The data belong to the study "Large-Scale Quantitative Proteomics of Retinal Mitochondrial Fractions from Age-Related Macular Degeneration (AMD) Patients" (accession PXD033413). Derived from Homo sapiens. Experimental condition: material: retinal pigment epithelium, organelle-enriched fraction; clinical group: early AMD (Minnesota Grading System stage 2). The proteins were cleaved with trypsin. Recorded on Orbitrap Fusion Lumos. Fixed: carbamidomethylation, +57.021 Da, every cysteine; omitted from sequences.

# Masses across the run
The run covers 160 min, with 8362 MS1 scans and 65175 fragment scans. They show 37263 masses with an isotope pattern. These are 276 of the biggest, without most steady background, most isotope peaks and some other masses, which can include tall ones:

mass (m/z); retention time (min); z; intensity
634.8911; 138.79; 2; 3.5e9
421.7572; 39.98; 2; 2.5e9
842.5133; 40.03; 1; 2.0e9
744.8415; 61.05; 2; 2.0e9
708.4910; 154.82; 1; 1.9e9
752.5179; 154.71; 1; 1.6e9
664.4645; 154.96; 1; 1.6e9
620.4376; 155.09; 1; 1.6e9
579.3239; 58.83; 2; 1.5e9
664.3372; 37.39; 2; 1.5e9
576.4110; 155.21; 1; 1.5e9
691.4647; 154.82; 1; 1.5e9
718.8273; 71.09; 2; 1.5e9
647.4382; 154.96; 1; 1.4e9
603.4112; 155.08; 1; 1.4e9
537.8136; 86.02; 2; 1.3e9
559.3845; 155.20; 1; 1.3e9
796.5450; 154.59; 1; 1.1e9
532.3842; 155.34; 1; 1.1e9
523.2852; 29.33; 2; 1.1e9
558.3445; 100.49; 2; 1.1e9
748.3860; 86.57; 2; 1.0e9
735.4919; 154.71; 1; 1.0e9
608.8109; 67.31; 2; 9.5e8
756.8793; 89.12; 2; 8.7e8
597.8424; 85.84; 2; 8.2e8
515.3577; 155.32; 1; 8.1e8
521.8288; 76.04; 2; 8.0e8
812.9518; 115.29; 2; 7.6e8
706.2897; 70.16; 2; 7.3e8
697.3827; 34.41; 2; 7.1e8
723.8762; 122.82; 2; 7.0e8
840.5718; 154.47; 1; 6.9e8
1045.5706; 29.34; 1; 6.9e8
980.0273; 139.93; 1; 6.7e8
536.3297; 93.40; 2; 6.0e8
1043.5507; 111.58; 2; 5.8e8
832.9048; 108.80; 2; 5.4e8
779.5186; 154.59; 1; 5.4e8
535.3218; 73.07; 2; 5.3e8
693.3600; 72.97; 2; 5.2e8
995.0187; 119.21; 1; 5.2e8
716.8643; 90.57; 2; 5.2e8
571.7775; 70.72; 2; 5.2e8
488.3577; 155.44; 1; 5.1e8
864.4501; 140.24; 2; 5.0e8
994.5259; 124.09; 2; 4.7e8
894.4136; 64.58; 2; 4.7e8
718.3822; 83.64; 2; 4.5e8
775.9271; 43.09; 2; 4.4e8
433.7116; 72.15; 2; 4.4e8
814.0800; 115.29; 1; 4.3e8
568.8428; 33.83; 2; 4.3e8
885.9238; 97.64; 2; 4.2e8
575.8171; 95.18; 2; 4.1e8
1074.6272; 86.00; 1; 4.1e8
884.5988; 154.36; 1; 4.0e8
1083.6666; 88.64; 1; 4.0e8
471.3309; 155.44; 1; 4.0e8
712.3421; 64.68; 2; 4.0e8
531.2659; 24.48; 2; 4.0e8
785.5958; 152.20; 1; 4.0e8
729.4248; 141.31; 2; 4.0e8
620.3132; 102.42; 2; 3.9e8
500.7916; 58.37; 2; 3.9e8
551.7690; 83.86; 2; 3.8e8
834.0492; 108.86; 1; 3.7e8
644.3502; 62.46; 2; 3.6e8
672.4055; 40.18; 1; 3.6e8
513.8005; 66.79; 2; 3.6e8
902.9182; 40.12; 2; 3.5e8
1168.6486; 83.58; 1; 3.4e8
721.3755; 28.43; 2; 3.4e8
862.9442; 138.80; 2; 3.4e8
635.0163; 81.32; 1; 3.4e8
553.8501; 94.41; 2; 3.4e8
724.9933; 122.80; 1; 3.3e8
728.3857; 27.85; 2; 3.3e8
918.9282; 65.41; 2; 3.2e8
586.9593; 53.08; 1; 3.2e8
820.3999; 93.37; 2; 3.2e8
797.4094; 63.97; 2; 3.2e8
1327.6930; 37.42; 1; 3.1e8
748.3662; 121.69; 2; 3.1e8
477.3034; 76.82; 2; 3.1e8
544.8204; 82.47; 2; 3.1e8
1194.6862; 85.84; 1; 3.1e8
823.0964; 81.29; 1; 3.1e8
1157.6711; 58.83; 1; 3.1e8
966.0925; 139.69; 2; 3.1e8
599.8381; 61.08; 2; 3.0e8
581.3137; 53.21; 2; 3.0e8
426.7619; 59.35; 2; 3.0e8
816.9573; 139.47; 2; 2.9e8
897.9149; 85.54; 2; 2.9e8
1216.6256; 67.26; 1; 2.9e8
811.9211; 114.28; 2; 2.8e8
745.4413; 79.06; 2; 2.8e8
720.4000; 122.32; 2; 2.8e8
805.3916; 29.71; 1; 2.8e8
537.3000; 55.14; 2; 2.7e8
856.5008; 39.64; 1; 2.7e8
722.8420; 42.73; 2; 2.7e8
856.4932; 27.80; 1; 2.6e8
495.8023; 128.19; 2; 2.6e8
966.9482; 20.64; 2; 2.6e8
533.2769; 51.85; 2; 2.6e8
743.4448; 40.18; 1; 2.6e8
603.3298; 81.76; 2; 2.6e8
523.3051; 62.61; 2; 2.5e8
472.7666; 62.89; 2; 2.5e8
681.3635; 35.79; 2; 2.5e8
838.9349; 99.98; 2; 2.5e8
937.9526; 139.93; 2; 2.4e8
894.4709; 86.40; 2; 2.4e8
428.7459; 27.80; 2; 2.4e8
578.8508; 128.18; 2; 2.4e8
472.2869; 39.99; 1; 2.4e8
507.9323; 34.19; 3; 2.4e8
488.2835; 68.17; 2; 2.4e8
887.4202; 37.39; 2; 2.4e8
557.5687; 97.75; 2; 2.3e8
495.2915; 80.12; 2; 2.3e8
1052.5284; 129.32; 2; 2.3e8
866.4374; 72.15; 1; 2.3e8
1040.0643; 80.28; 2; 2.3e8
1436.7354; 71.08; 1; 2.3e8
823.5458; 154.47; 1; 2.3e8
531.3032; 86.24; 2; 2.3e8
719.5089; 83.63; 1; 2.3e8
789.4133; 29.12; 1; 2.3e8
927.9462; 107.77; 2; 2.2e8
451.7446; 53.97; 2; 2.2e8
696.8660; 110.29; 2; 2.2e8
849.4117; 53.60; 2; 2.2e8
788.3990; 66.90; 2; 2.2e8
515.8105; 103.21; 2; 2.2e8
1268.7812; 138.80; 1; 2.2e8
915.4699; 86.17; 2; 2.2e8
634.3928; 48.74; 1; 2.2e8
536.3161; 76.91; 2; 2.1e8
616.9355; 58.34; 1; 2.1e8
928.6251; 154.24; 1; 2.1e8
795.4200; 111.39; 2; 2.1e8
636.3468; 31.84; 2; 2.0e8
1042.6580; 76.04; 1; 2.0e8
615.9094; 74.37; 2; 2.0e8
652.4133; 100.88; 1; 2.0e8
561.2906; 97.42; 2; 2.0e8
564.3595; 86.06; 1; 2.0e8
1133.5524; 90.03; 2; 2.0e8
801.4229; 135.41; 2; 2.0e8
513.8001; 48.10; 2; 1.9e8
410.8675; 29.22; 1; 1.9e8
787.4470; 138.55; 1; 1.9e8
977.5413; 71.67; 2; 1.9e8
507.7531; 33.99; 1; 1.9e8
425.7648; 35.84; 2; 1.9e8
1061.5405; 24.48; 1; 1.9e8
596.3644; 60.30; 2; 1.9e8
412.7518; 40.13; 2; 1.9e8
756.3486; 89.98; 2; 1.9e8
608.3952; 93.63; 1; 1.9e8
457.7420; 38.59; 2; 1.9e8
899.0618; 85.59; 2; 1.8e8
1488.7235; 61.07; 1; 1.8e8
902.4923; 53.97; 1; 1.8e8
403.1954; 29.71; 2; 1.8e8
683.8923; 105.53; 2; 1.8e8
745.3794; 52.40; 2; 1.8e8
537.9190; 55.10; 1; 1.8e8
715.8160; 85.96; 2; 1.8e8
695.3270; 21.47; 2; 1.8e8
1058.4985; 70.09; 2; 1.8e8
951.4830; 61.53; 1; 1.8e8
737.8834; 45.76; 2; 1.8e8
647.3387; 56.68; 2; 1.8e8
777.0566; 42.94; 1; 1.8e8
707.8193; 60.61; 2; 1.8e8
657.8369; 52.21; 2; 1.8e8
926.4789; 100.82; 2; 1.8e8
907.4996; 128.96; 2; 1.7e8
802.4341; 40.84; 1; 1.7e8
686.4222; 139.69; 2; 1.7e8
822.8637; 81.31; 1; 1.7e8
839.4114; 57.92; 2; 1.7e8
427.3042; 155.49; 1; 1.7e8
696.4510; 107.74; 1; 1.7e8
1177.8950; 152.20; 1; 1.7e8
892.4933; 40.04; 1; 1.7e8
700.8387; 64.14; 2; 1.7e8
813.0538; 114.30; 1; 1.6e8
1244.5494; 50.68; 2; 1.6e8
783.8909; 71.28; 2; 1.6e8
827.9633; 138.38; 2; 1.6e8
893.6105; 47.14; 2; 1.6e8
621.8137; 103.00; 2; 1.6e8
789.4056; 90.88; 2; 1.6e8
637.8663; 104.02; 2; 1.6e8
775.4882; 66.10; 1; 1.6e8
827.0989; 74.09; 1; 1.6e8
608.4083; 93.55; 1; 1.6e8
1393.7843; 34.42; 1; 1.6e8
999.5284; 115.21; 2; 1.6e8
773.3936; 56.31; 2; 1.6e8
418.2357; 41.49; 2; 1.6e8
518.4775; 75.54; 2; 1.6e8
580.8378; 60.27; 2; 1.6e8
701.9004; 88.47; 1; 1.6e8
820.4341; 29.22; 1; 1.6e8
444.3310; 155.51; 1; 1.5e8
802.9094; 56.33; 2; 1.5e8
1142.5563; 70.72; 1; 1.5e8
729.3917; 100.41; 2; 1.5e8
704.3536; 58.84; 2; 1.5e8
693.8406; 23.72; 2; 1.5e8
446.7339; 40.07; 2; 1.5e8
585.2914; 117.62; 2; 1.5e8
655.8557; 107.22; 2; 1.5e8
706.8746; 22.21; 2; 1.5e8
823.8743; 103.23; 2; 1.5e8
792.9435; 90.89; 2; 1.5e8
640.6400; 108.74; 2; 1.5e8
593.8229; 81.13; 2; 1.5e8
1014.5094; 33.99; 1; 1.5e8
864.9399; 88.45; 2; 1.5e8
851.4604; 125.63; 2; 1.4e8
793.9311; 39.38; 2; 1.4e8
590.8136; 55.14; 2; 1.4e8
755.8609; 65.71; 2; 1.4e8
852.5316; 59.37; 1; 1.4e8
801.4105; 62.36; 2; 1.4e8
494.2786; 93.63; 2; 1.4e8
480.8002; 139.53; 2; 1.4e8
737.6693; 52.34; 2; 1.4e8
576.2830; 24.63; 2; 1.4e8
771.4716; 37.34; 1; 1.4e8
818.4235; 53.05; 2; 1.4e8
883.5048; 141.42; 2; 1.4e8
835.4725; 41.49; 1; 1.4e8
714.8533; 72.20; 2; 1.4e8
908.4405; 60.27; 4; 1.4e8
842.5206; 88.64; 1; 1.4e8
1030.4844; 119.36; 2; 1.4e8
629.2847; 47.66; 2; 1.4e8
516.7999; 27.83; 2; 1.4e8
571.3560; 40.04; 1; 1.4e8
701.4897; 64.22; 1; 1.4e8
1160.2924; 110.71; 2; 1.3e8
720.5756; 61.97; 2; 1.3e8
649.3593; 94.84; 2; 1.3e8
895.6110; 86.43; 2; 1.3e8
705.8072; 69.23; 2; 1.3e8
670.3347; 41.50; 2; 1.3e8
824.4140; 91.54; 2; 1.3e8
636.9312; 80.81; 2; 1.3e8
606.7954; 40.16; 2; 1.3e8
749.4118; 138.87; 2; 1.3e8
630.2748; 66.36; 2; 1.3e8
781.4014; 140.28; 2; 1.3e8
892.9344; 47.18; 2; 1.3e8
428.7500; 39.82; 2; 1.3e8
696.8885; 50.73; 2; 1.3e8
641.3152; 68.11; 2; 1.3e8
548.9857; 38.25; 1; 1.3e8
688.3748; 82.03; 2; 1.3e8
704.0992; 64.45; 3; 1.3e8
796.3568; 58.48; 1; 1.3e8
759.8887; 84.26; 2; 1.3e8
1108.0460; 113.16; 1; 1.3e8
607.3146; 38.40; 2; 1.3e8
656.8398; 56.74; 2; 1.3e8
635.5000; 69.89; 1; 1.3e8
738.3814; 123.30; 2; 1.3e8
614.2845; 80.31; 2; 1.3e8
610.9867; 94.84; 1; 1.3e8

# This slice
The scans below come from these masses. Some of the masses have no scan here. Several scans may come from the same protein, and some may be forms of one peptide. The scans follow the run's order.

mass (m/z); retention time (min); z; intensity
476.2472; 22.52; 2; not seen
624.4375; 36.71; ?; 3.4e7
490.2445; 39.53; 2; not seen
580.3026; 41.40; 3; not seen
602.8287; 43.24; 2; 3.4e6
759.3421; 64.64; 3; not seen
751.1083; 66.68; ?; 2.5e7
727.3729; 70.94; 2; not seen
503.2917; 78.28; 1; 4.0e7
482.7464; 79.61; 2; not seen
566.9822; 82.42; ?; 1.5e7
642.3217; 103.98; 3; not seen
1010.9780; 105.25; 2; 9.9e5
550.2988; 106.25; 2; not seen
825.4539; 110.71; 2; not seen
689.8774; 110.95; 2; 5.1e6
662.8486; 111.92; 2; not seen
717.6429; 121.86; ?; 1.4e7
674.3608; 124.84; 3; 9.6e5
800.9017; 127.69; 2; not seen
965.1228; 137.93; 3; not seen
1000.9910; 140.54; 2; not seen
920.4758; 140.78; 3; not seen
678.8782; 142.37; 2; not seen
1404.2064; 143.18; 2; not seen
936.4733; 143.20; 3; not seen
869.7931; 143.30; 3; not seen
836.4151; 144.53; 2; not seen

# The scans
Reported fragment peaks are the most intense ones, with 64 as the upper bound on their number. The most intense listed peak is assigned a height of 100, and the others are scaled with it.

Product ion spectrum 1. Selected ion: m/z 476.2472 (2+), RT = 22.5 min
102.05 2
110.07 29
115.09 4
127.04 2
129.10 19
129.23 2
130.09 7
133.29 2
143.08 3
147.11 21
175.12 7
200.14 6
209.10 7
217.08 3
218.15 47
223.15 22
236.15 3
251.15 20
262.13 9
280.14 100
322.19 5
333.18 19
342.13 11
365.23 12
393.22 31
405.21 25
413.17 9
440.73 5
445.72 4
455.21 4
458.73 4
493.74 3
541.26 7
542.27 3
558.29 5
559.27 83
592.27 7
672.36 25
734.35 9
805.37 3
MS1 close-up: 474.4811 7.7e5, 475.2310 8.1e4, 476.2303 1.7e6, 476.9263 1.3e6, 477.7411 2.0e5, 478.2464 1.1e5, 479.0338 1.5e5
Ranked matches:
* AAHIPEN[Deamidated]AK - firm, 99%
Protein: Retinol-binding protein 3 (RBP3, P10745)
Interpreted peaks:
* 102.05 = imm. E
* 110.07 = imm. H
* 115.09 = a2
* 129.10 = y1-H2O
* 130.09 = y1-NH3
* 143.08 = b2
* 147.11 = y1
* 200.14 = y2-H2O
* 209.10 = int AH
* 218.15 = y2
* 223.15 = int HI-CO
* 251.15 = int HI
* 262.13 = b3-H2O
* 280.14 = b3
* 322.19 = int AHI
* 333.18 = y3
* 342.13 = int PEN[Deamidated]
* 365.23 = a4
* 393.22 = b4
* 405.21 = y7 2+
* 413.17 = int PEN[Deamidated]A
* 440.73 = y8 2+
* 455.21 = int IPEN[Deamidated]
* 541.26 = y5-H2O
* 559.27 = y5
* 672.36 = y6
* 734.35 = b7

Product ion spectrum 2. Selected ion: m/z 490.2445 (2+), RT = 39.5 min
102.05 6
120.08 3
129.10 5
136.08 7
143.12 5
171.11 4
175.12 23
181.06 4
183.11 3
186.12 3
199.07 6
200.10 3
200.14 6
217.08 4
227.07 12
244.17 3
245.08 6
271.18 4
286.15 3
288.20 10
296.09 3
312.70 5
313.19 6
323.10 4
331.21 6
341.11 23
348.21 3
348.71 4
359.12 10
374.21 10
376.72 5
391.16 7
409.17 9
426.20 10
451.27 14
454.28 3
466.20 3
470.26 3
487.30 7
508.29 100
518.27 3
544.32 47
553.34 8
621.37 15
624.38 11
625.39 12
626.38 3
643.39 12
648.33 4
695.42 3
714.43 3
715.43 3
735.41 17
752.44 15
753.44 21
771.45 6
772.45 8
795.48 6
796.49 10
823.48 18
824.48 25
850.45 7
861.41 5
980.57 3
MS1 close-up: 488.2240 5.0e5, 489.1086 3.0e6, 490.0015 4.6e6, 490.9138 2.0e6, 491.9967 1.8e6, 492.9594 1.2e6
Ranked matches:
* EDNIGYLR - firm, 99%
Protein: Retinol-binding protein 3 (RBP3, P10745)
Interpreted peaks:
* 102.05 = a1
* 136.08 = imm. Y
* 143.12 = int IG-CO
* 171.11 = int IG
* 175.12 = y1
* 217.08 = a2
* 227.07 = b2-H2O
* 245.08 = b2
* 271.18 = y2-NH3
* 288.20 = y2
* 341.11 = b3-H2O
* 359.12 = b3
* 451.27 = y3
* 508.29 = y4
* 621.37 = y5
* 735.41 = y6
* 850.45 = y7

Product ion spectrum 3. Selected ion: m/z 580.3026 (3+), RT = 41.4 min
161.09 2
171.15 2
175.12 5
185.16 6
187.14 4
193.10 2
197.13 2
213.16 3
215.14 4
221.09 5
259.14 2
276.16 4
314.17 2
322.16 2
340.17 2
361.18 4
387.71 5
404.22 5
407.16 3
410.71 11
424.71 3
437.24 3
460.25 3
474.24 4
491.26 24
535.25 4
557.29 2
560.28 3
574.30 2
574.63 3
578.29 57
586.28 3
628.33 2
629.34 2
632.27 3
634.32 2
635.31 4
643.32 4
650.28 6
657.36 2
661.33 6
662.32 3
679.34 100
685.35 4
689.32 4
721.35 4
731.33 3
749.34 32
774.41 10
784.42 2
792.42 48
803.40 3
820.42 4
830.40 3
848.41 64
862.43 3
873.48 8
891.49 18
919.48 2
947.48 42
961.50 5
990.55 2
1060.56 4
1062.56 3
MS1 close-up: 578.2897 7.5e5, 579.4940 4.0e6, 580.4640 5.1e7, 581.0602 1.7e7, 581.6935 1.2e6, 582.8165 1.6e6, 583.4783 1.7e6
Ranked matches:
* YGADKDVVVLTSSQTR - firm, 99%
Protein: Retinol-binding protein 3 (RBP3, P10745)
Interpreted peaks:
* 175.12 = y1
* 185.16 = int VL-CO
* 187.14 = int LT-CO
* 193.10 = a2
* 197.13 = int LT-H2O
* 213.16 = int VL
* 215.14 = int LT
* 221.09 = b2
* 259.14 = y2-NH3
* 276.16 = y2
* 314.17 = int DVV
* 340.17 = y6 2+
* 387.71 = y7-H2O 2+
* 404.22 = y3
* 407.16 = b4
* 424.71 = b8 2+
* 437.24 = y8-H2O 2+
* 474.24 = b9 2+
* 491.26 = y4
* 535.25 = b5
* 560.28 = y5-H2O
* 574.30 = precursor-H2O 3+
* 574.63 = precursor-NH3 3+
* 578.29 = y5
* 632.27 = b6-H2O
* 650.28 = b6
* 661.33 = y6-H2O
* 679.34 = y6
* 721.35 = a7
* 731.33 = b7-H2O
* 749.34 = b7
* 774.41 = y7-H2O
* 792.42 = y7
* 820.42 = a8
* 830.40 = b8-H2O
* 848.41 = b8
* 873.48 = y8-H2O
* 891.49 = y8
* 919.48 = a9
* 947.48 = b9
* 990.55 = y9
* 1060.56 = b10

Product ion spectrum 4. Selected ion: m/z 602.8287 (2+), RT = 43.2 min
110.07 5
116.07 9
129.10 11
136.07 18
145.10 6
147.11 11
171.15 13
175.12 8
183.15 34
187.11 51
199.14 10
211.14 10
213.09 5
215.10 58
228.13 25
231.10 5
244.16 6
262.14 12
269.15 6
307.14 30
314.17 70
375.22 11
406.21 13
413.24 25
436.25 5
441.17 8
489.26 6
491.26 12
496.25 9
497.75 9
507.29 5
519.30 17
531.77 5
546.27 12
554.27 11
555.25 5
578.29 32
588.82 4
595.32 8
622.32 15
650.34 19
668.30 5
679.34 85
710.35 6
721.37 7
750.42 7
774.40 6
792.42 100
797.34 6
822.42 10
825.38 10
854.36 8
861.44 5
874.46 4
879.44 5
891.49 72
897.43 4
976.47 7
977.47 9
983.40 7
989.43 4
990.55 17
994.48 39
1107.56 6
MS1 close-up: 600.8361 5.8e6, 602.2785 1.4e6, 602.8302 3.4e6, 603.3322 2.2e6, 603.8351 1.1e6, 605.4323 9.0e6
Against scan 3, this peptide measures about 534.24 Da lighter. The peaks in common include scan 3's y1, y4, y5, y6, y7, y8 and y9. Moved by the same mass: that scan's b7 to 215.10 (b2 here), b8 to 314.17 (b3 here), b9 to 413.24 (b4 here).
Ranked matches:
* DVVVLTSSQTR - firm, 99%
Protein: Retinol-binding protein 3 (RBP3, P10745)
Interpreted peaks:
* 171.15 = int VV-CO
* 175.12 = y1
* 187.11 = a2
* 199.14 = int VV
* 215.10 = b2
* 314.17 = b3
* 413.24 = b4
* 491.26 = y4
* 578.29 = y5
* 679.34 = y6
* 774.40 = y7-H2O
* 792.42 = y7
* 874.46 = y8-NH3
* 891.49 = y8
* 990.55 = y9

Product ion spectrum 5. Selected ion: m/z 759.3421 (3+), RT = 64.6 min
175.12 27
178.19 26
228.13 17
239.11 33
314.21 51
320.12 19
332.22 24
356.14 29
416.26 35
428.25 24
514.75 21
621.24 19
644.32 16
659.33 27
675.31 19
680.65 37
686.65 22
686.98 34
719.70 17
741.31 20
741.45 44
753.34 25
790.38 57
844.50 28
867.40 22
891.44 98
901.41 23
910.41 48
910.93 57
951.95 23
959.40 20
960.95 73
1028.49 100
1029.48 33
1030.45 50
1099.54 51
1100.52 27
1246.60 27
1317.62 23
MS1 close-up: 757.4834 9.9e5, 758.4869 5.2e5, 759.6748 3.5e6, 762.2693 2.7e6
Ranked matches:
* MSHTSGSAAEAFAHTMQDLQR - firm, 99%
Protein: Retinol-binding protein 3 (RBP3, P10745)
Interpreted peaks:
* 175.12 = y1
* 239.11 = int HT
* 356.14 = b3
* 416.26 = y3
* 514.75 = y8 2+
* 659.33 = y11 2+
* 686.65 = y19 3+
* 686.98 = y19 3+ isotope
* 741.31 = b8-H2O
* 753.34 = precursor-H2O 3+
* 790.38 = y6
* 891.44 = y7
* 901.41 = y17-H2O 2+
* 910.41 = y17 2+
* 951.95 = y18-H2O 2+
* 959.40 = b10
* 960.95 = y18 2+
* 1028.49 = y8
* 1029.48 = y19 2+
* 1099.54 = y9
* 1246.60 = y10
* 1317.62 = y11

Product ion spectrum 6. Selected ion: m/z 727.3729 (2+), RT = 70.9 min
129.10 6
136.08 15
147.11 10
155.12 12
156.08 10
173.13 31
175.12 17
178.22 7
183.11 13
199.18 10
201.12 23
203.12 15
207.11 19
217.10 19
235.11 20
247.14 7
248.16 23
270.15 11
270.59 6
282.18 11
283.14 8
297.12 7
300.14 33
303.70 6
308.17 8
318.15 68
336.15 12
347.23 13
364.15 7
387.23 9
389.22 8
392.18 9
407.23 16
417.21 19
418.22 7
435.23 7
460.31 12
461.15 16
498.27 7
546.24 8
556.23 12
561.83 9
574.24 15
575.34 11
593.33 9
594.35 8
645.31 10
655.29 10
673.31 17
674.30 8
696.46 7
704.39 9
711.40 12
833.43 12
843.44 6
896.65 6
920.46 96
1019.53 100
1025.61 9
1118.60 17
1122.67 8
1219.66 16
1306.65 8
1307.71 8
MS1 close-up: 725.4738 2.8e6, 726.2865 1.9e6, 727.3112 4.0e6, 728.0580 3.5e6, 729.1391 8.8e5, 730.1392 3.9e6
Ranked matches:
* FSTVVSEEDLVTK - firm, 99%
Protein: Retinol-binding protein 3 (RBP3, P10745)
Interpreted peaks:
* 129.10 = y1-H2O
* 147.11 = y1
* 173.13 = int TV-CO
* 183.11 = int TV-H2O
* 201.12 = int TV
* 207.11 = a2
* 217.10 = b2-H2O
* 235.11 = b2
* 248.16 = y2
* 318.15 = b3-H2O
* 336.15 = b3
* 347.23 = y3
* 387.23 = int STVV
* 407.23 = a4
* 417.21 = y7 2+
* 435.23 = b4
* 460.31 = y4
* 461.15 = int SEED
* 575.34 = y5
* 704.39 = y6
* 833.43 = y7
* 920.46 = y8
* 1019.53 = y9
* 1118.60 = y10
* 1219.66 = y11
* 1306.65 = y12

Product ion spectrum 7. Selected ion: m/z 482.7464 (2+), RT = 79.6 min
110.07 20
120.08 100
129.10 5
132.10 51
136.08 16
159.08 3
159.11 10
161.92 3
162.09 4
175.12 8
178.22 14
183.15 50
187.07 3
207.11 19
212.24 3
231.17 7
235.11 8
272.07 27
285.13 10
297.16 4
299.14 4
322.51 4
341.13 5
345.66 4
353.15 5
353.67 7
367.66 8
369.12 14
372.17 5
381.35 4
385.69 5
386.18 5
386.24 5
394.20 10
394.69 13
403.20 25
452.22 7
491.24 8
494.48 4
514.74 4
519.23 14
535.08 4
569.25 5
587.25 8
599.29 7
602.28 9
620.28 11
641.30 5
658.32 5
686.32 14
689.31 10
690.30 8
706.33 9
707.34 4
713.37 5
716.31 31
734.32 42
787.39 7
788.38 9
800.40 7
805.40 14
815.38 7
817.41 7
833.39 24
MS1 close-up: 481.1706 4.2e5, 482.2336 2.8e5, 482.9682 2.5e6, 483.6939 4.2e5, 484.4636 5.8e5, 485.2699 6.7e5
Ranked matches:
* FSFHTNVL - firm, 99%
Protein: Retinol-binding protein 3 (RBP3, P10745)
Interpreted peaks:
* 110.07 = imm. H
* 120.08 = imm. F
* 132.10 = y1
* 207.11 = a2
* 231.17 = y2
* 235.11 = b2
* 285.13 = int FH
* 353.15 = int HTN
* 367.66 = b6 2+
* 372.17 = int SFH
* 386.18 = int FHT
* 452.22 = int HTNV
* 491.24 = a4
* 519.23 = b4
* 602.28 = b5-H2O
* 620.28 = b5
* 706.33 = a6
* 716.31 = b6-H2O
* 734.32 = b6
* 800.40 = y7-NH3
* 805.40 = a7
* 815.38 = b7-H2O
* 817.41 = y7
* 833.39 = b7

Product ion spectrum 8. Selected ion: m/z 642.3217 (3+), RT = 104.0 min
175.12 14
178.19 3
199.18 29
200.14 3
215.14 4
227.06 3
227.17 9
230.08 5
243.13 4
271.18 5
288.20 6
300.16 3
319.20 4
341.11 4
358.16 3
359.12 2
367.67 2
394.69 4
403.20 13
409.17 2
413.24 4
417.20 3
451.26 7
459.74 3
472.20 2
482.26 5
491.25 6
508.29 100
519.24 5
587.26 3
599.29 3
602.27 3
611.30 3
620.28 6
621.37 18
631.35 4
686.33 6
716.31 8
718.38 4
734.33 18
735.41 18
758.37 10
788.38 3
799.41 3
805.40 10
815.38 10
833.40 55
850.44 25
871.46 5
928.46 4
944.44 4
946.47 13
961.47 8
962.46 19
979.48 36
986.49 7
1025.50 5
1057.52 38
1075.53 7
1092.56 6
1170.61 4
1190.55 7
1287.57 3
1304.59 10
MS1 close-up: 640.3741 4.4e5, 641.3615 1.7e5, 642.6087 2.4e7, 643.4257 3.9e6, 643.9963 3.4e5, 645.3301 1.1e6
Relative to scan 2, the neutral mass is about 945.47 Da heavier. Recurring here: that scan's y1, y2, y3, y4, y5, y6 and y7. Moved by the same mass: scan 2's b2 to 1190.55 (b10 here), b3 to 1304.59 (b11 here).
Ranked matches:
* FSFHTNVLEDNIGYLR - firm, 99%
Protein: Retinol-binding protein 3 (RBP3, P10745)
Interpreted peaks:
* 175.12 = y1
* 215.14 = int LE-CO
* 230.08 = int DN
* 243.13 = int LE
* 271.18 = y2-NH3
* 288.20 = y2
* 341.11 = int EDN-H2O
* 358.16 = int LED
* 359.12 = int EDN
* 367.67 = b6 2+
* 417.20 = b7 2+
* 451.26 = y3
* 472.20 = int LEDN
* 508.29 = y4
* 519.24 = b4
* 587.26 = b10-NH3 2+
* 602.27 = b5-H2O
* 620.28 = b5
* 621.37 = y5
* 716.31 = b6-H2O
* 718.38 = y6-NH3
* 734.33 = b6
* 735.41 = y6
* 805.40 = a7
* 815.38 = b7-H2O
* 833.40 = b7
* 850.44 = y7
* 928.46 = b8-H2O
* 946.47 = b8
* 961.47 = y8-H2O
* 962.46 = y8-NH3
* 979.48 = y8
* 1057.52 = b9-H2O
* 1075.53 = b9
* 1092.56 = y9
* 1190.55 = b10
* 1287.57 = b11-NH3
* 1304.59 = b11
Probably mixed in: IIADIFEYTAK, 2+, precursor 642.35. Ions: b2 227.17, y3 319.20, b4 413.24, y4 482.26, y5 611.30, y6 758.37, y7 871.46, y8 986.49, y10 1170.61

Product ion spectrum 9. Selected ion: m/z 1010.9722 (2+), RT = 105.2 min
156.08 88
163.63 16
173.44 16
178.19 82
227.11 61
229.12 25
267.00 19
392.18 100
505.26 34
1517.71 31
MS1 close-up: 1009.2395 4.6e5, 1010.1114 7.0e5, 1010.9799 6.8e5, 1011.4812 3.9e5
Ranked matches:
* DLYILMSHTSGSAAEAFAH - good, 90%
Protein: Retinol-binding protein 3 (RBP3, P10745)
Interpreted peaks:
* 156.08 = y1
* 227.11 = y2
* 229.12 = b2
* 392.18 = b3
* 505.26 = b4

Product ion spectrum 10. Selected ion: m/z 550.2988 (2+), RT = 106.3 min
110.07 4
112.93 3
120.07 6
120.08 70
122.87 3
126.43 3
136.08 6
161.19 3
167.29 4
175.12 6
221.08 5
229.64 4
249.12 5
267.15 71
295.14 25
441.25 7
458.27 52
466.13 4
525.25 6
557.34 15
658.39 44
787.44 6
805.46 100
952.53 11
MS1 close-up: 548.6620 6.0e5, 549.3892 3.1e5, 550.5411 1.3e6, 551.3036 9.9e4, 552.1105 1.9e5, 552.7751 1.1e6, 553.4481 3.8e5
Ranked matches:
* FFFTVPVSR - firm, 99%
Protein: Retinol-binding protein 3 (RBP3, P10745)
Interpreted peaks:
* 120.08 = imm. F
* 175.12 = y1
* 229.64 = y4 2+
* 249.12 = int FT
* 267.15 = a2
* 295.14 = b2
* 441.25 = y4-NH3
* 458.27 = y4
* 525.25 = b4-H2O
* 557.34 = y5
* 658.39 = y6
* 787.44 = y7-H2O
* 805.46 = y7
* 952.53 = y8

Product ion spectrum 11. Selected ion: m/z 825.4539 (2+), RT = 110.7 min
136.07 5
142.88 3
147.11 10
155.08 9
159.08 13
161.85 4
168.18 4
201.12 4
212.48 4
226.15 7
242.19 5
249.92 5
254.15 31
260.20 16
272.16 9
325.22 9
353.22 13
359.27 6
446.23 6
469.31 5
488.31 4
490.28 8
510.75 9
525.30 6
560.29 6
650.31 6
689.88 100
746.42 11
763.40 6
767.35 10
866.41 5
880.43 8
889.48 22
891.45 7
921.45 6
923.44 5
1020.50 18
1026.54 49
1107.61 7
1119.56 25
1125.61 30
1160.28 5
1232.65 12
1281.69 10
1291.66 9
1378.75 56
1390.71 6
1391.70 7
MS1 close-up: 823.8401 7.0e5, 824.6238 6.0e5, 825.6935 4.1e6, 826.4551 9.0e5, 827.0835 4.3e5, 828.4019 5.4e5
Ranked matches:
* SALPGVVHCLQEVLK - firm, 99%
Protein: Retinol-binding protein 3 (RBP3, P10745)
Interpreted peaks:
* 147.11 = y1
* 155.08 = int PG
* 159.08 = b2
* 242.19 = y2-H2O
* 254.15 = b3-H2O
* 260.20 = y2
* 272.16 = b3
* 353.22 = int PGVV
* 359.27 = y3
* 488.31 = y4
* 490.28 = int PGVVH
* 525.30 = b6
* 650.31 = int PGVVHC
* 689.88 = y12 2+
* 746.42 = y13 2+
* 889.48 = y7
* 921.45 = b9
* 1026.54 = y8
* 1125.61 = y9
* 1281.69 = y11
* 1378.75 = y12
* 1390.71 = b13

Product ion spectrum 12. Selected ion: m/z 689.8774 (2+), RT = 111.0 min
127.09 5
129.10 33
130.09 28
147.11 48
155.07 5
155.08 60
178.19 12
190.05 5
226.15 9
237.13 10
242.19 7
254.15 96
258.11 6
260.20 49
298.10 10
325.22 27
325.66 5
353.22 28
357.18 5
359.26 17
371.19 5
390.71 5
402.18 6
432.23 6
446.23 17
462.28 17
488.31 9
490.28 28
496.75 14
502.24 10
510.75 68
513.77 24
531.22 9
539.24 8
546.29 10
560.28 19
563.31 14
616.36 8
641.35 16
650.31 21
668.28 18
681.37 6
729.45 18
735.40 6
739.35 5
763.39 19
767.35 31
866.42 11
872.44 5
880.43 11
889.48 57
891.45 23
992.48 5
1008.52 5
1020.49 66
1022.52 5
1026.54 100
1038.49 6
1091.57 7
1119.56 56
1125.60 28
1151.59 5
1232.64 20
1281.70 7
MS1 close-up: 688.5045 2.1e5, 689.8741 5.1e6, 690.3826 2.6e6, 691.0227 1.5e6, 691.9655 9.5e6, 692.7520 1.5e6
Compared with scan 11, this peptide measures about 271.15 Da lighter. Shared peaks include that scan's y1, y2, y3, y4, y7, y8, y9 and y11. Moved by the same mass: that scan's b6 to 254.15 (b3 here), b9 to 650.31 (b6 here), b13 to 1119.56 (b10 here).
Ranked matches:
* PGVVHCLQEVLK - firm, 99%
Protein: Retinol-binding protein 3 (RBP3, P10745)
Interpreted peaks:
* 127.09 = a2
* 129.10 = y1-H2O
* 130.09 = y1-NH3
* 147.11 = y1
* 155.08 = b2
* 226.15 = a3
* 237.13 = int VH
* 242.19 = y2-H2O
* 254.15 = b3
* 258.11 = int QE
* 260.20 = y2
* 298.10 = int HC
* 325.22 = a4
* 325.66 = b6 2+
* 353.22 = b4
* 357.18 = int QEV
* 359.26 = y3
* 371.19 = int LQE
* 402.18 = int CLQ
* 446.23 = b8 2+
* 462.28 = a5
* 488.31 = y4
* 490.28 = b5
* 502.24 = b9-NH3 2+
* 510.75 = b9 2+
* 513.77 = y8 2+
* 531.22 = int CLQE
* 539.24 = int HCLQ
* 560.28 = b10 2+
* 563.31 = y9 2+
* 616.36 = y5
* 641.35 = y11 2+
* 650.31 = b6
* 681.37 = precursor-NH3 2+
* 729.45 = y6
* 735.40 = a7
* 763.39 = b7
* 889.48 = y7
* 891.45 = b8
* 1008.52 = y8-H2O
* 1020.49 = b9
* 1026.54 = y8
* 1091.57 = a10
* 1119.56 = b10
* 1125.60 = y9
* 1232.64 = b11
* 1281.70 = y11

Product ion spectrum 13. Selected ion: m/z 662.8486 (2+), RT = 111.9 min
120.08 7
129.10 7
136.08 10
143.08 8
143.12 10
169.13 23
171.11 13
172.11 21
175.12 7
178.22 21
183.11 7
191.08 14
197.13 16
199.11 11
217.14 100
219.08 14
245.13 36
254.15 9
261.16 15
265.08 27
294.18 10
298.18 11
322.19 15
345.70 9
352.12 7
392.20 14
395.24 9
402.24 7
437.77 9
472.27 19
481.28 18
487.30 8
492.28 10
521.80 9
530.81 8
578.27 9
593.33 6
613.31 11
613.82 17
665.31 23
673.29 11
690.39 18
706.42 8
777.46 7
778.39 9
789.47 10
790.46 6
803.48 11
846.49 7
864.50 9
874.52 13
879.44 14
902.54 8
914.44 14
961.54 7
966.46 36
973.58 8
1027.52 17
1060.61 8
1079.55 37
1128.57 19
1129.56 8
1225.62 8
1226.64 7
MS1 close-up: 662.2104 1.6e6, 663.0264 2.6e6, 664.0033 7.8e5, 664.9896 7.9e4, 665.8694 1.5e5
Ranked matches:
* VPTLLQHLASMD - firm, 99%
Protein: Retinol-binding protein 3 (RBP3, P10745)
Interpreted peaks:
* 169.13 = a2
* 197.13 = b2
* 265.08 = y2
* 298.18 = b3
* 322.19 = int HLA
* 352.12 = y3
* 395.24 = b7 2+
* 487.30 = b9 2+
* 521.80 = b10-H2O 2+
* 530.81 = b10 2+
* 613.31 = y11 2+
* 673.29 = y6
* 690.39 = int PTLLQH
* 789.47 = b7
* 902.54 = b8
* 914.44 = y8
* 973.58 = b9
* 1027.52 = y9
* 1060.61 = b10
* 1128.57 = y10
* 1225.62 = y11

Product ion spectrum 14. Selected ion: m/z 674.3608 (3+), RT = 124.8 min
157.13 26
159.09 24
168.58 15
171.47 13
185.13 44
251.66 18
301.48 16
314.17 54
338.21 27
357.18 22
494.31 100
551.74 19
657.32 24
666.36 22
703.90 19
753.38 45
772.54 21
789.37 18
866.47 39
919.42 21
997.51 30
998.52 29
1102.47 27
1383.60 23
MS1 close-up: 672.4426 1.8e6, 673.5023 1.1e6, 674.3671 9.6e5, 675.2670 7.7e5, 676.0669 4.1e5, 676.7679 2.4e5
Ranked matches:
* LAEILGADLQMLSGDPHLK - good, 90%
Protein: Retinol-binding protein 3 (RBP3, P10745)
Interpreted peaks:
* 157.13 = a2
* 185.13 = b2
* 314.17 = b3
* 357.18 = int DLQ
* 494.31 = y4
* 666.36 = y6
* 753.38 = y7
* 866.47 = y8
* 997.51 = y9

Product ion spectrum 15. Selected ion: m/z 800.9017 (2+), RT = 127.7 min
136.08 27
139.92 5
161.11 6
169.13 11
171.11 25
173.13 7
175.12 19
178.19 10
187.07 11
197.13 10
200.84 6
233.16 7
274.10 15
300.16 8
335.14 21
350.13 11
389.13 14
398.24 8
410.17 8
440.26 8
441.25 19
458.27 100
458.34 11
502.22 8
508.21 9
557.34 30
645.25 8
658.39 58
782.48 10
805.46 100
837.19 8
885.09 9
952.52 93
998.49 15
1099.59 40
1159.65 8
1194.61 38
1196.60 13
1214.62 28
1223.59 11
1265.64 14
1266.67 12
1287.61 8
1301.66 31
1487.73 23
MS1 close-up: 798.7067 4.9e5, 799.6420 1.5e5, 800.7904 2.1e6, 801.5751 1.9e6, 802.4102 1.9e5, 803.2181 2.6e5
Compared with scan 10, the neutral mass is about 501.21 Da heavier. The peaks in common include scan 10's y1, y4, y5, y6, y7 and y8.
Ranked matches:
* IGESDFFFTVPVSR - firm, 99%
Protein: Retinol-binding protein 3 (RBP3, P10745)
Interpreted peaks:
* 169.13 = int VP-CO
* 171.11 = b2
* 175.12 = y1
* 187.07 = int GE
* 197.13 = int VP
* 274.10 = int GES
* 300.16 = b3
* 350.13 = int SDF
* 389.13 = int GESD
* 410.17 = int DFF
* 440.26 = y4-H2O
* 441.25 = y4-NH3
* 458.27 = y4
* 502.22 = b5
* 557.34 = y5
* 658.39 = y6
* 805.46 = y7
* 952.52 = y8
* 1099.59 = y9
* 1196.60 = y10-H2O
* 1214.62 = y10
* 1301.66 = y11
* 1487.73 = y13

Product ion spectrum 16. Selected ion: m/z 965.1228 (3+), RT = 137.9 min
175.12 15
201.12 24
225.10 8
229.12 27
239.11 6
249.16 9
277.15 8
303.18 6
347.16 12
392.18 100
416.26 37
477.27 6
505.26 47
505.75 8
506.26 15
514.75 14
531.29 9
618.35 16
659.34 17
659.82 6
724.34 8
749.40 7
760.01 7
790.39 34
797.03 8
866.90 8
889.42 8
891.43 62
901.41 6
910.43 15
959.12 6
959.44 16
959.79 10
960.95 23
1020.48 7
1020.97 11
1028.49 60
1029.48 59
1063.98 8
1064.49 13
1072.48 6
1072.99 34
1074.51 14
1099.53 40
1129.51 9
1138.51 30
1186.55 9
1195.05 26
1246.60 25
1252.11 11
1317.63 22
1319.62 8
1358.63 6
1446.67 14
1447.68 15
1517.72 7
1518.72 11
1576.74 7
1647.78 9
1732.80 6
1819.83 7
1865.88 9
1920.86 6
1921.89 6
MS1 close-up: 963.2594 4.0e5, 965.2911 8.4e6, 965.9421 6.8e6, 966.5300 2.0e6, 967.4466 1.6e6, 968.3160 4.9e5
Relative to scan 5, this peptide measures about 617.34 Da heavier. The peaks in common include that scan's y8, y8 2+, y9, y10, y11, y17 2+, y18 2+ and y19 2+. Shifted by that mass: that scan's b10 to 1576.74 (b15 here).
Ranked matches:
* DLYILMSHTSGSAAEAFAHTMQDLQR - firm, 99%
Protein: Retinol-binding protein 3 (RBP3, P10745)
Interpreted peaks:
* 175.12 = y1
* 201.12 = a2
* 225.10 = int SH
* 229.12 = b2
* 239.11 = int HT
* 249.16 = int LY-CO
* 277.15 = int LY
* 303.18 = y2
* 392.18 = b3
* 416.26 = y3
* 477.27 = a4
* 505.26 = b4
* 505.75 = y8-H2O 2+
* 514.75 = y8 2+
* 531.29 = y4
* 618.35 = b5
* 659.34 = y5
* 724.34 = b14 2+
* 749.40 = b6
* 790.39 = y6
* 866.90 = y16 2+
* 891.43 = y7
* 901.41 = y17-H2O 2+
* 910.43 = y17 2+
* 959.12 = precursor-H2O 3+
* 959.44 = precursor-NH3 3+
* 960.95 = y18 2+
* 1020.48 = y19-H2O 2+
* 1020.97 = y19-NH3 2+
* 1028.49 = y8
* 1029.48 = y19 2+
* 1063.98 = y20-H2O 2+
* 1064.49 = y20-NH3 2+
* 1072.99 = y20 2+
* 1099.53 = y9
* 1129.51 = y21-H2O 2+
* 1138.51 = y21 2+
* 1195.05 = y22 2+
* 1246.60 = y10
* 1317.63 = y11
* 1358.63 = b13-H2O
* 1446.67 = y12
* 1447.68 = b14
* 1517.72 = y13
* 1518.72 = y13 isotope
* 1576.74 = b15
* 1647.78 = b16
* 1732.80 = y16
* 1819.83 = y17
* 1865.88 = b18

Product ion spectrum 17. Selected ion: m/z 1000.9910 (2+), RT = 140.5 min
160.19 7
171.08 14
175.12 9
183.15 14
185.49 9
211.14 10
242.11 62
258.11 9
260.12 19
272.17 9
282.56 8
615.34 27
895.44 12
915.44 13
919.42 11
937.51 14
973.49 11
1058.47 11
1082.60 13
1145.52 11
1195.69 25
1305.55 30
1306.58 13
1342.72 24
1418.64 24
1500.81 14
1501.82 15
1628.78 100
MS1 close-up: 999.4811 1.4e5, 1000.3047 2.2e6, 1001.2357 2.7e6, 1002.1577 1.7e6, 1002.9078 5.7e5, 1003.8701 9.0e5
Ranked matches:
* STAIPLLCSYFFEAEPR - firm, 99%
Protein: Retinol-binding protein 3 (RBP3, P10745)
Interpreted peaks:
* 171.08 = b2-H2O
* 175.12 = y1
* 183.15 = int IP-CO
* 211.14 = int IP
* 242.11 = b3-H2O
* 260.12 = b3
* 272.17 = y2
* 895.44 = y7
* 1145.52 = y9
* 1305.55 = y10
* 1418.64 = y11
* 1628.78 = y13

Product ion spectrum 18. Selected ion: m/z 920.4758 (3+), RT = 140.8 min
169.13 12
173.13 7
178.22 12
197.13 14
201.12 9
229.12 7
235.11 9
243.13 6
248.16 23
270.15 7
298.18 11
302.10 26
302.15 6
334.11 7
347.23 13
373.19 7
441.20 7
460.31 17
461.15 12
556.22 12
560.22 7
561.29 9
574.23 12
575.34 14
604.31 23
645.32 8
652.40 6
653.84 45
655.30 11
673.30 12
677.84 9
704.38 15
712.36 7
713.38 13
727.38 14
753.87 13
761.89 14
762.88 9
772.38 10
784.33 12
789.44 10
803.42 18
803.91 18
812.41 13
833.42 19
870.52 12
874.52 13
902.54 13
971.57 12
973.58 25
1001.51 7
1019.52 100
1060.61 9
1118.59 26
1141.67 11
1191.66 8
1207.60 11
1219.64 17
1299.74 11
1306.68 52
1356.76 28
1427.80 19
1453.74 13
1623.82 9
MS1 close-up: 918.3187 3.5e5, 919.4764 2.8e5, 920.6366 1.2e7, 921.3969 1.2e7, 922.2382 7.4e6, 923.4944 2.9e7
Compared with scan 6, this peptide measures about 1305.67 Da heavier. The peaks in common include that scan's y3, y4, y5, y6, y7, y9, y10 and y11.
Ranked matches:
* VPTLLQHLASMDFSTVVSEEDLVTK - firm, 99%
Protein: Retinol-binding protein 3 (RBP3, P10745)
Interpreted peaks:
* 169.13 = a2
* 173.13 = int TV-CO
* 197.13 = b2
* 201.12 = int TV
* 229.12 = int DL
* 235.11 = int FS
* 248.16 = y2
* 298.18 = b3
* 334.11 = int SMD
* 347.23 = y3
* 460.31 = y4
* 461.15 = int SEED
* 575.34 = y5
* 652.40 = b6
* 653.84 = b12 2+
* 704.38 = y6
* 727.38 = b13 2+
* 761.89 = b14-H2O 2+
* 812.41 = b15-H2O 2+
* 833.42 = y7
* 902.54 = b8
* 973.58 = b9
* 1001.51 = y9-H2O
* 1019.52 = y9
* 1060.61 = b10
* 1118.59 = y10
* 1191.66 = b11
* 1219.64 = y11
* 1306.68 = b12
* 1453.74 = b13
* 1623.82 = b15-H2O

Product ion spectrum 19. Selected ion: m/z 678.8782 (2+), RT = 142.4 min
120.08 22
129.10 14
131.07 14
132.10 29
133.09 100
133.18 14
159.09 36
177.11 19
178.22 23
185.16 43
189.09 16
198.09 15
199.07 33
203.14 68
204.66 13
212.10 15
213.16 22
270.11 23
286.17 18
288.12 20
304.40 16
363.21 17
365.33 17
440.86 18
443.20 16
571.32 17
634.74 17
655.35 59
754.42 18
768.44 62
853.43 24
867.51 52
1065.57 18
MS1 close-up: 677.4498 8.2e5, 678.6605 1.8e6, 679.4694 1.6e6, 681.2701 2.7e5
Ranked matches:
* LVWQQLVDTAAL - firm, 99%
Protein: Retinol-binding protein 3 (RBP3, P10745)
Interpreted peaks:
* 132.10 = y1
* 159.09 = imm. W
* 185.16 = a2
* 203.14 = y2
* 213.16 = b2
* 270.11 = int DTA-H2O
* 288.12 = int DTA
* 443.20 = int WQQ
* 655.35 = b5
* 768.44 = b6
* 867.51 = b7
* 1065.57 = b9-H2O

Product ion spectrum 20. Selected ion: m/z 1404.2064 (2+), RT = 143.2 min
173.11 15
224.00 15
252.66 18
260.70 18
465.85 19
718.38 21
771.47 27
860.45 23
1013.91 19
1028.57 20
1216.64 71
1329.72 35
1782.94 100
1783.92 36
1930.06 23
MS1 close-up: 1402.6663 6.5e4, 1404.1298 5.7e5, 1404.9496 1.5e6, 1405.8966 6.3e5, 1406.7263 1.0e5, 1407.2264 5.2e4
Ranked matches:
* VLLDNYCFPENLLGMQEAIQQAIK - good, 90%
Protein: Retinol-binding protein 3 (RBP3, P10745)
Interpreted peaks:
* 718.38 = b6
* 771.47 = y7
* 1028.57 = y9
* 1216.64 = y11
* 1329.72 = y12
* 1782.94 = y16

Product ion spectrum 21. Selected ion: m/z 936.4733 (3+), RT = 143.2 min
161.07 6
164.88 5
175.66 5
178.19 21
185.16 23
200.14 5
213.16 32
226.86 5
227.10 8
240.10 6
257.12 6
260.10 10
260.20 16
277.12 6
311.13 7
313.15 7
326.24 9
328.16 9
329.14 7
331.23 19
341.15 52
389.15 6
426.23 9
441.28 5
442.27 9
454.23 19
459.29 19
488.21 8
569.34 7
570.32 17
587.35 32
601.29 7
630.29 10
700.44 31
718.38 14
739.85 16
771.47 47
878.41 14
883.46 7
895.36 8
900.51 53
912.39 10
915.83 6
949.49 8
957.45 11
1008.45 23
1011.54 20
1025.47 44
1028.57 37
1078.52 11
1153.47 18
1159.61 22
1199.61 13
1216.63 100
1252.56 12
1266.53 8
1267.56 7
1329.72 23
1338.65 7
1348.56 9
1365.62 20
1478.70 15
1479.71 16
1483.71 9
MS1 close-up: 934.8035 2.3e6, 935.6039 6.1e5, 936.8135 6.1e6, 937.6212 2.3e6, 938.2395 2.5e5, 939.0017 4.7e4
Same neutral mass as scan 20, in a different charge state and at about the same time. The peaks in common include scan 20's b6, y7, y9, y11 and y12.
Ranked matches:
* VLLDNYCFPENLLGMQEAIQQAIK - firm, 99%
Protein: Retinol-binding protein 3 (RBP3, P10745)
Interpreted peaks:
* 185.16 = a2
* 213.16 = b2
* 227.10 = int PE
* 257.12 = int QQ
* 260.10 = int MQ
* 260.20 = y2
* 311.13 = int QEA-H2O
* 326.24 = b3
* 328.16 = int QQA
* 329.14 = int QEA
* 331.23 = y3
* 341.15 = int PEN
* 389.15 = int MQE
* 441.28 = y4-H2O
* 442.27 = y4-NH3
* 454.23 = int PENL
* 459.29 = y4
* 488.21 = int FPEN
* 570.32 = y5-NH3
* 587.35 = y5
* 700.44 = y6
* 718.38 = b6
* 771.47 = y7
* 878.41 = b7
* 883.46 = y16-NH3 2+
* 900.51 = y8
* 1008.45 = b8-NH3
* 1011.54 = y9-NH3
* 1025.47 = b8
* 1028.57 = y9
* 1159.61 = y10
* 1199.61 = y11-NH3
* 1216.63 = y11
* 1329.72 = y12
* 1365.62 = b11
* 1478.70 = b12
* 1479.71 = b12 isotope

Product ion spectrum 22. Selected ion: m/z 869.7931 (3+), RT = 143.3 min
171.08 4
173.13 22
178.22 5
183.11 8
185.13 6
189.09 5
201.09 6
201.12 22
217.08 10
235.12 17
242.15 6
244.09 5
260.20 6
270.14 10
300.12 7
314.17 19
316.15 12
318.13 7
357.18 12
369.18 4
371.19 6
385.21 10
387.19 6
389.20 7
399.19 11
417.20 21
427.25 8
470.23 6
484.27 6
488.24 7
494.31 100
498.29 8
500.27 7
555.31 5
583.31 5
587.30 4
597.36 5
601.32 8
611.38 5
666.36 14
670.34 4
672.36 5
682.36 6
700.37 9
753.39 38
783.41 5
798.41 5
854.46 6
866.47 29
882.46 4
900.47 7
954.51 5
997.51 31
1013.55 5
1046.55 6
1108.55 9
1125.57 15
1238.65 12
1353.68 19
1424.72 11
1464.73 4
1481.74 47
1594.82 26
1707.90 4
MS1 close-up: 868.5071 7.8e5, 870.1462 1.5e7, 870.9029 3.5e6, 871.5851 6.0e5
Against scan 14, this peptide measures about 586.30 Da heavier. Shared peaks include scan 14's y4, y6, y7, y8 and y9. Shifted by that mass: that scan's b3 to 900.47 (b9 here).
Ranked matches:
* VTSEVALAEILGADLQMLSGDPHLK - firm, 99%
Protein: Retinol-binding protein 3 (RBP3, P10745)
Interpreted peaks:
* 171.08 = int TS-H2O
* 173.13 = a2
* 183.11 = b2-H2O
* 185.13 = int AL
* 189.09 = int TS
* 201.09 = int AE
* 201.12 = b2
* 217.08 = int SE
* 235.12 = int PH
* 242.15 = int LQ
* 244.09 = int GAD
* 260.20 = y2
* 270.14 = b3-H2O
* 300.12 = int TSE-H2O
* 314.17 = int LAE
* 316.15 = int SEV
* 318.13 = int TSE
* 357.18 = int DLQ
* 385.21 = int ALAE
* 387.19 = int SEVA
* 389.20 = a4
* 399.19 = b4-H2O
* 417.20 = b4
* 427.25 = int LAEI
* 494.31 = y4
* 587.30 = b6
* 666.36 = y6
* 753.39 = y7
* 854.46 = y16 2+
* 866.47 = y8
* 882.46 = b9-H2O
* 900.47 = b9
* 997.51 = y9
* 1013.55 = b10
* 1046.55 = y20 2+
* 1108.55 = y10-NH3
* 1125.57 = y10
* 1238.65 = y11
* 1353.68 = y12
* 1424.72 = y13
* 1481.74 = y14
* 1594.82 = y15
* 1707.90 = y16

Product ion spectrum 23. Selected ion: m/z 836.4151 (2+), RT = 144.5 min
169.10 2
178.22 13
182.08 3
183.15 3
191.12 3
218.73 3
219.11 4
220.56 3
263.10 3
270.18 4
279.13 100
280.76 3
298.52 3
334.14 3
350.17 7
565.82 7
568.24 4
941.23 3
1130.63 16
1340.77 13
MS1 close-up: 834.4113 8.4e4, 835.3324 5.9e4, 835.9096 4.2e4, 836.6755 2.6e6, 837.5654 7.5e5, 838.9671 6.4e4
Ranked matches:
* FDSFADASVLGVLAPY - good, 90%
Protein: Retinol-binding protein 3 (RBP3, P10745)
Interpreted peaks:
* 169.10 = int AP
* 182.08 = y1
* 191.12 = int FA-CO
* 219.11 = int FA
* 263.10 = b2
* 270.18 = int VLG
* 279.13 = y2
* 334.14 = int FAD
* 350.17 = y3
* 568.24 = b5

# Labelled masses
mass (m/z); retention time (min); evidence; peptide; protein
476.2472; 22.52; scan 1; AAHIPEN[Deamidated]AK; RBP3
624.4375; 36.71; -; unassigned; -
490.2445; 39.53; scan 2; EDNIGYLR; RBP3
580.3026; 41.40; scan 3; YGADKDVVVLTSSQTR; RBP3
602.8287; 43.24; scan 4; DVVVLTSSQTR; RBP3
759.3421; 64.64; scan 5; MSHTSGSAAEAFAHTMQDLQR; RBP3
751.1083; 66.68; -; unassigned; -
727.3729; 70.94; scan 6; FSTVVSEEDLVTK; RBP3
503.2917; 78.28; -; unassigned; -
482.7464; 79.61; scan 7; FSFHTNVL; RBP3
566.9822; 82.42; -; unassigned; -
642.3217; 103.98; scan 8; FSFHTNVLEDNIGYLR; RBP3
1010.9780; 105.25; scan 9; DLYILMSHTSGSAAEAFAH; RBP3
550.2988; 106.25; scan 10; FFFTVPVSR; RBP3
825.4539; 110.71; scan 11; SALPGVVHCLQEVLK; RBP3
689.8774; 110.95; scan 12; PGVVHCLQEVLK; RBP3
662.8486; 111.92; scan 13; VPTLLQHLASMD; RBP3
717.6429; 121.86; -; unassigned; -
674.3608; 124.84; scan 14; LAEILGADLQMLSGDPHLK; RBP3
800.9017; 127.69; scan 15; IGESDFFFTVPVSR; RBP3
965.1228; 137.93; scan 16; DLYILMSHTSGSAAEAFAHTMQDLQR; RBP3
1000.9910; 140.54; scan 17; STAIPLLCSYFFEAEPR; RBP3
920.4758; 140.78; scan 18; VPTLLQHLASMDFSTVVSEEDLVTK; RBP3
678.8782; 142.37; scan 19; LVWQQLVDTAAL; RBP3
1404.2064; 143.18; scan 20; VLLDNYCFPENLLGMQEAIQQAIK; RBP3
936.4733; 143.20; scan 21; VLLDNYCFPENLLGMQEAIQQAIK; RBP3
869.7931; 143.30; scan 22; VTSEVALAEILGADLQMLSGDPHLK; RBP3
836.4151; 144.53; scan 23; FDSFADASVLGVLAPY; RBP3

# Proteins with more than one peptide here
- Scans 1, 2, 3, 4, 5, 6, 7, 8, 9, 10, 11, 12, 13, 14, 15, 16, 17, 18, 19, 20, 21, 22 and 23: 22 peptides of Retinol-binding protein 3 (RBP3, P10745). These scans cover residues 34-57, 221-236, 271-284, 324-338, 347-371, 444-459, 767-778, 790-806, 839-864, 975-1008 and 1031-1046 of its 1247 residues.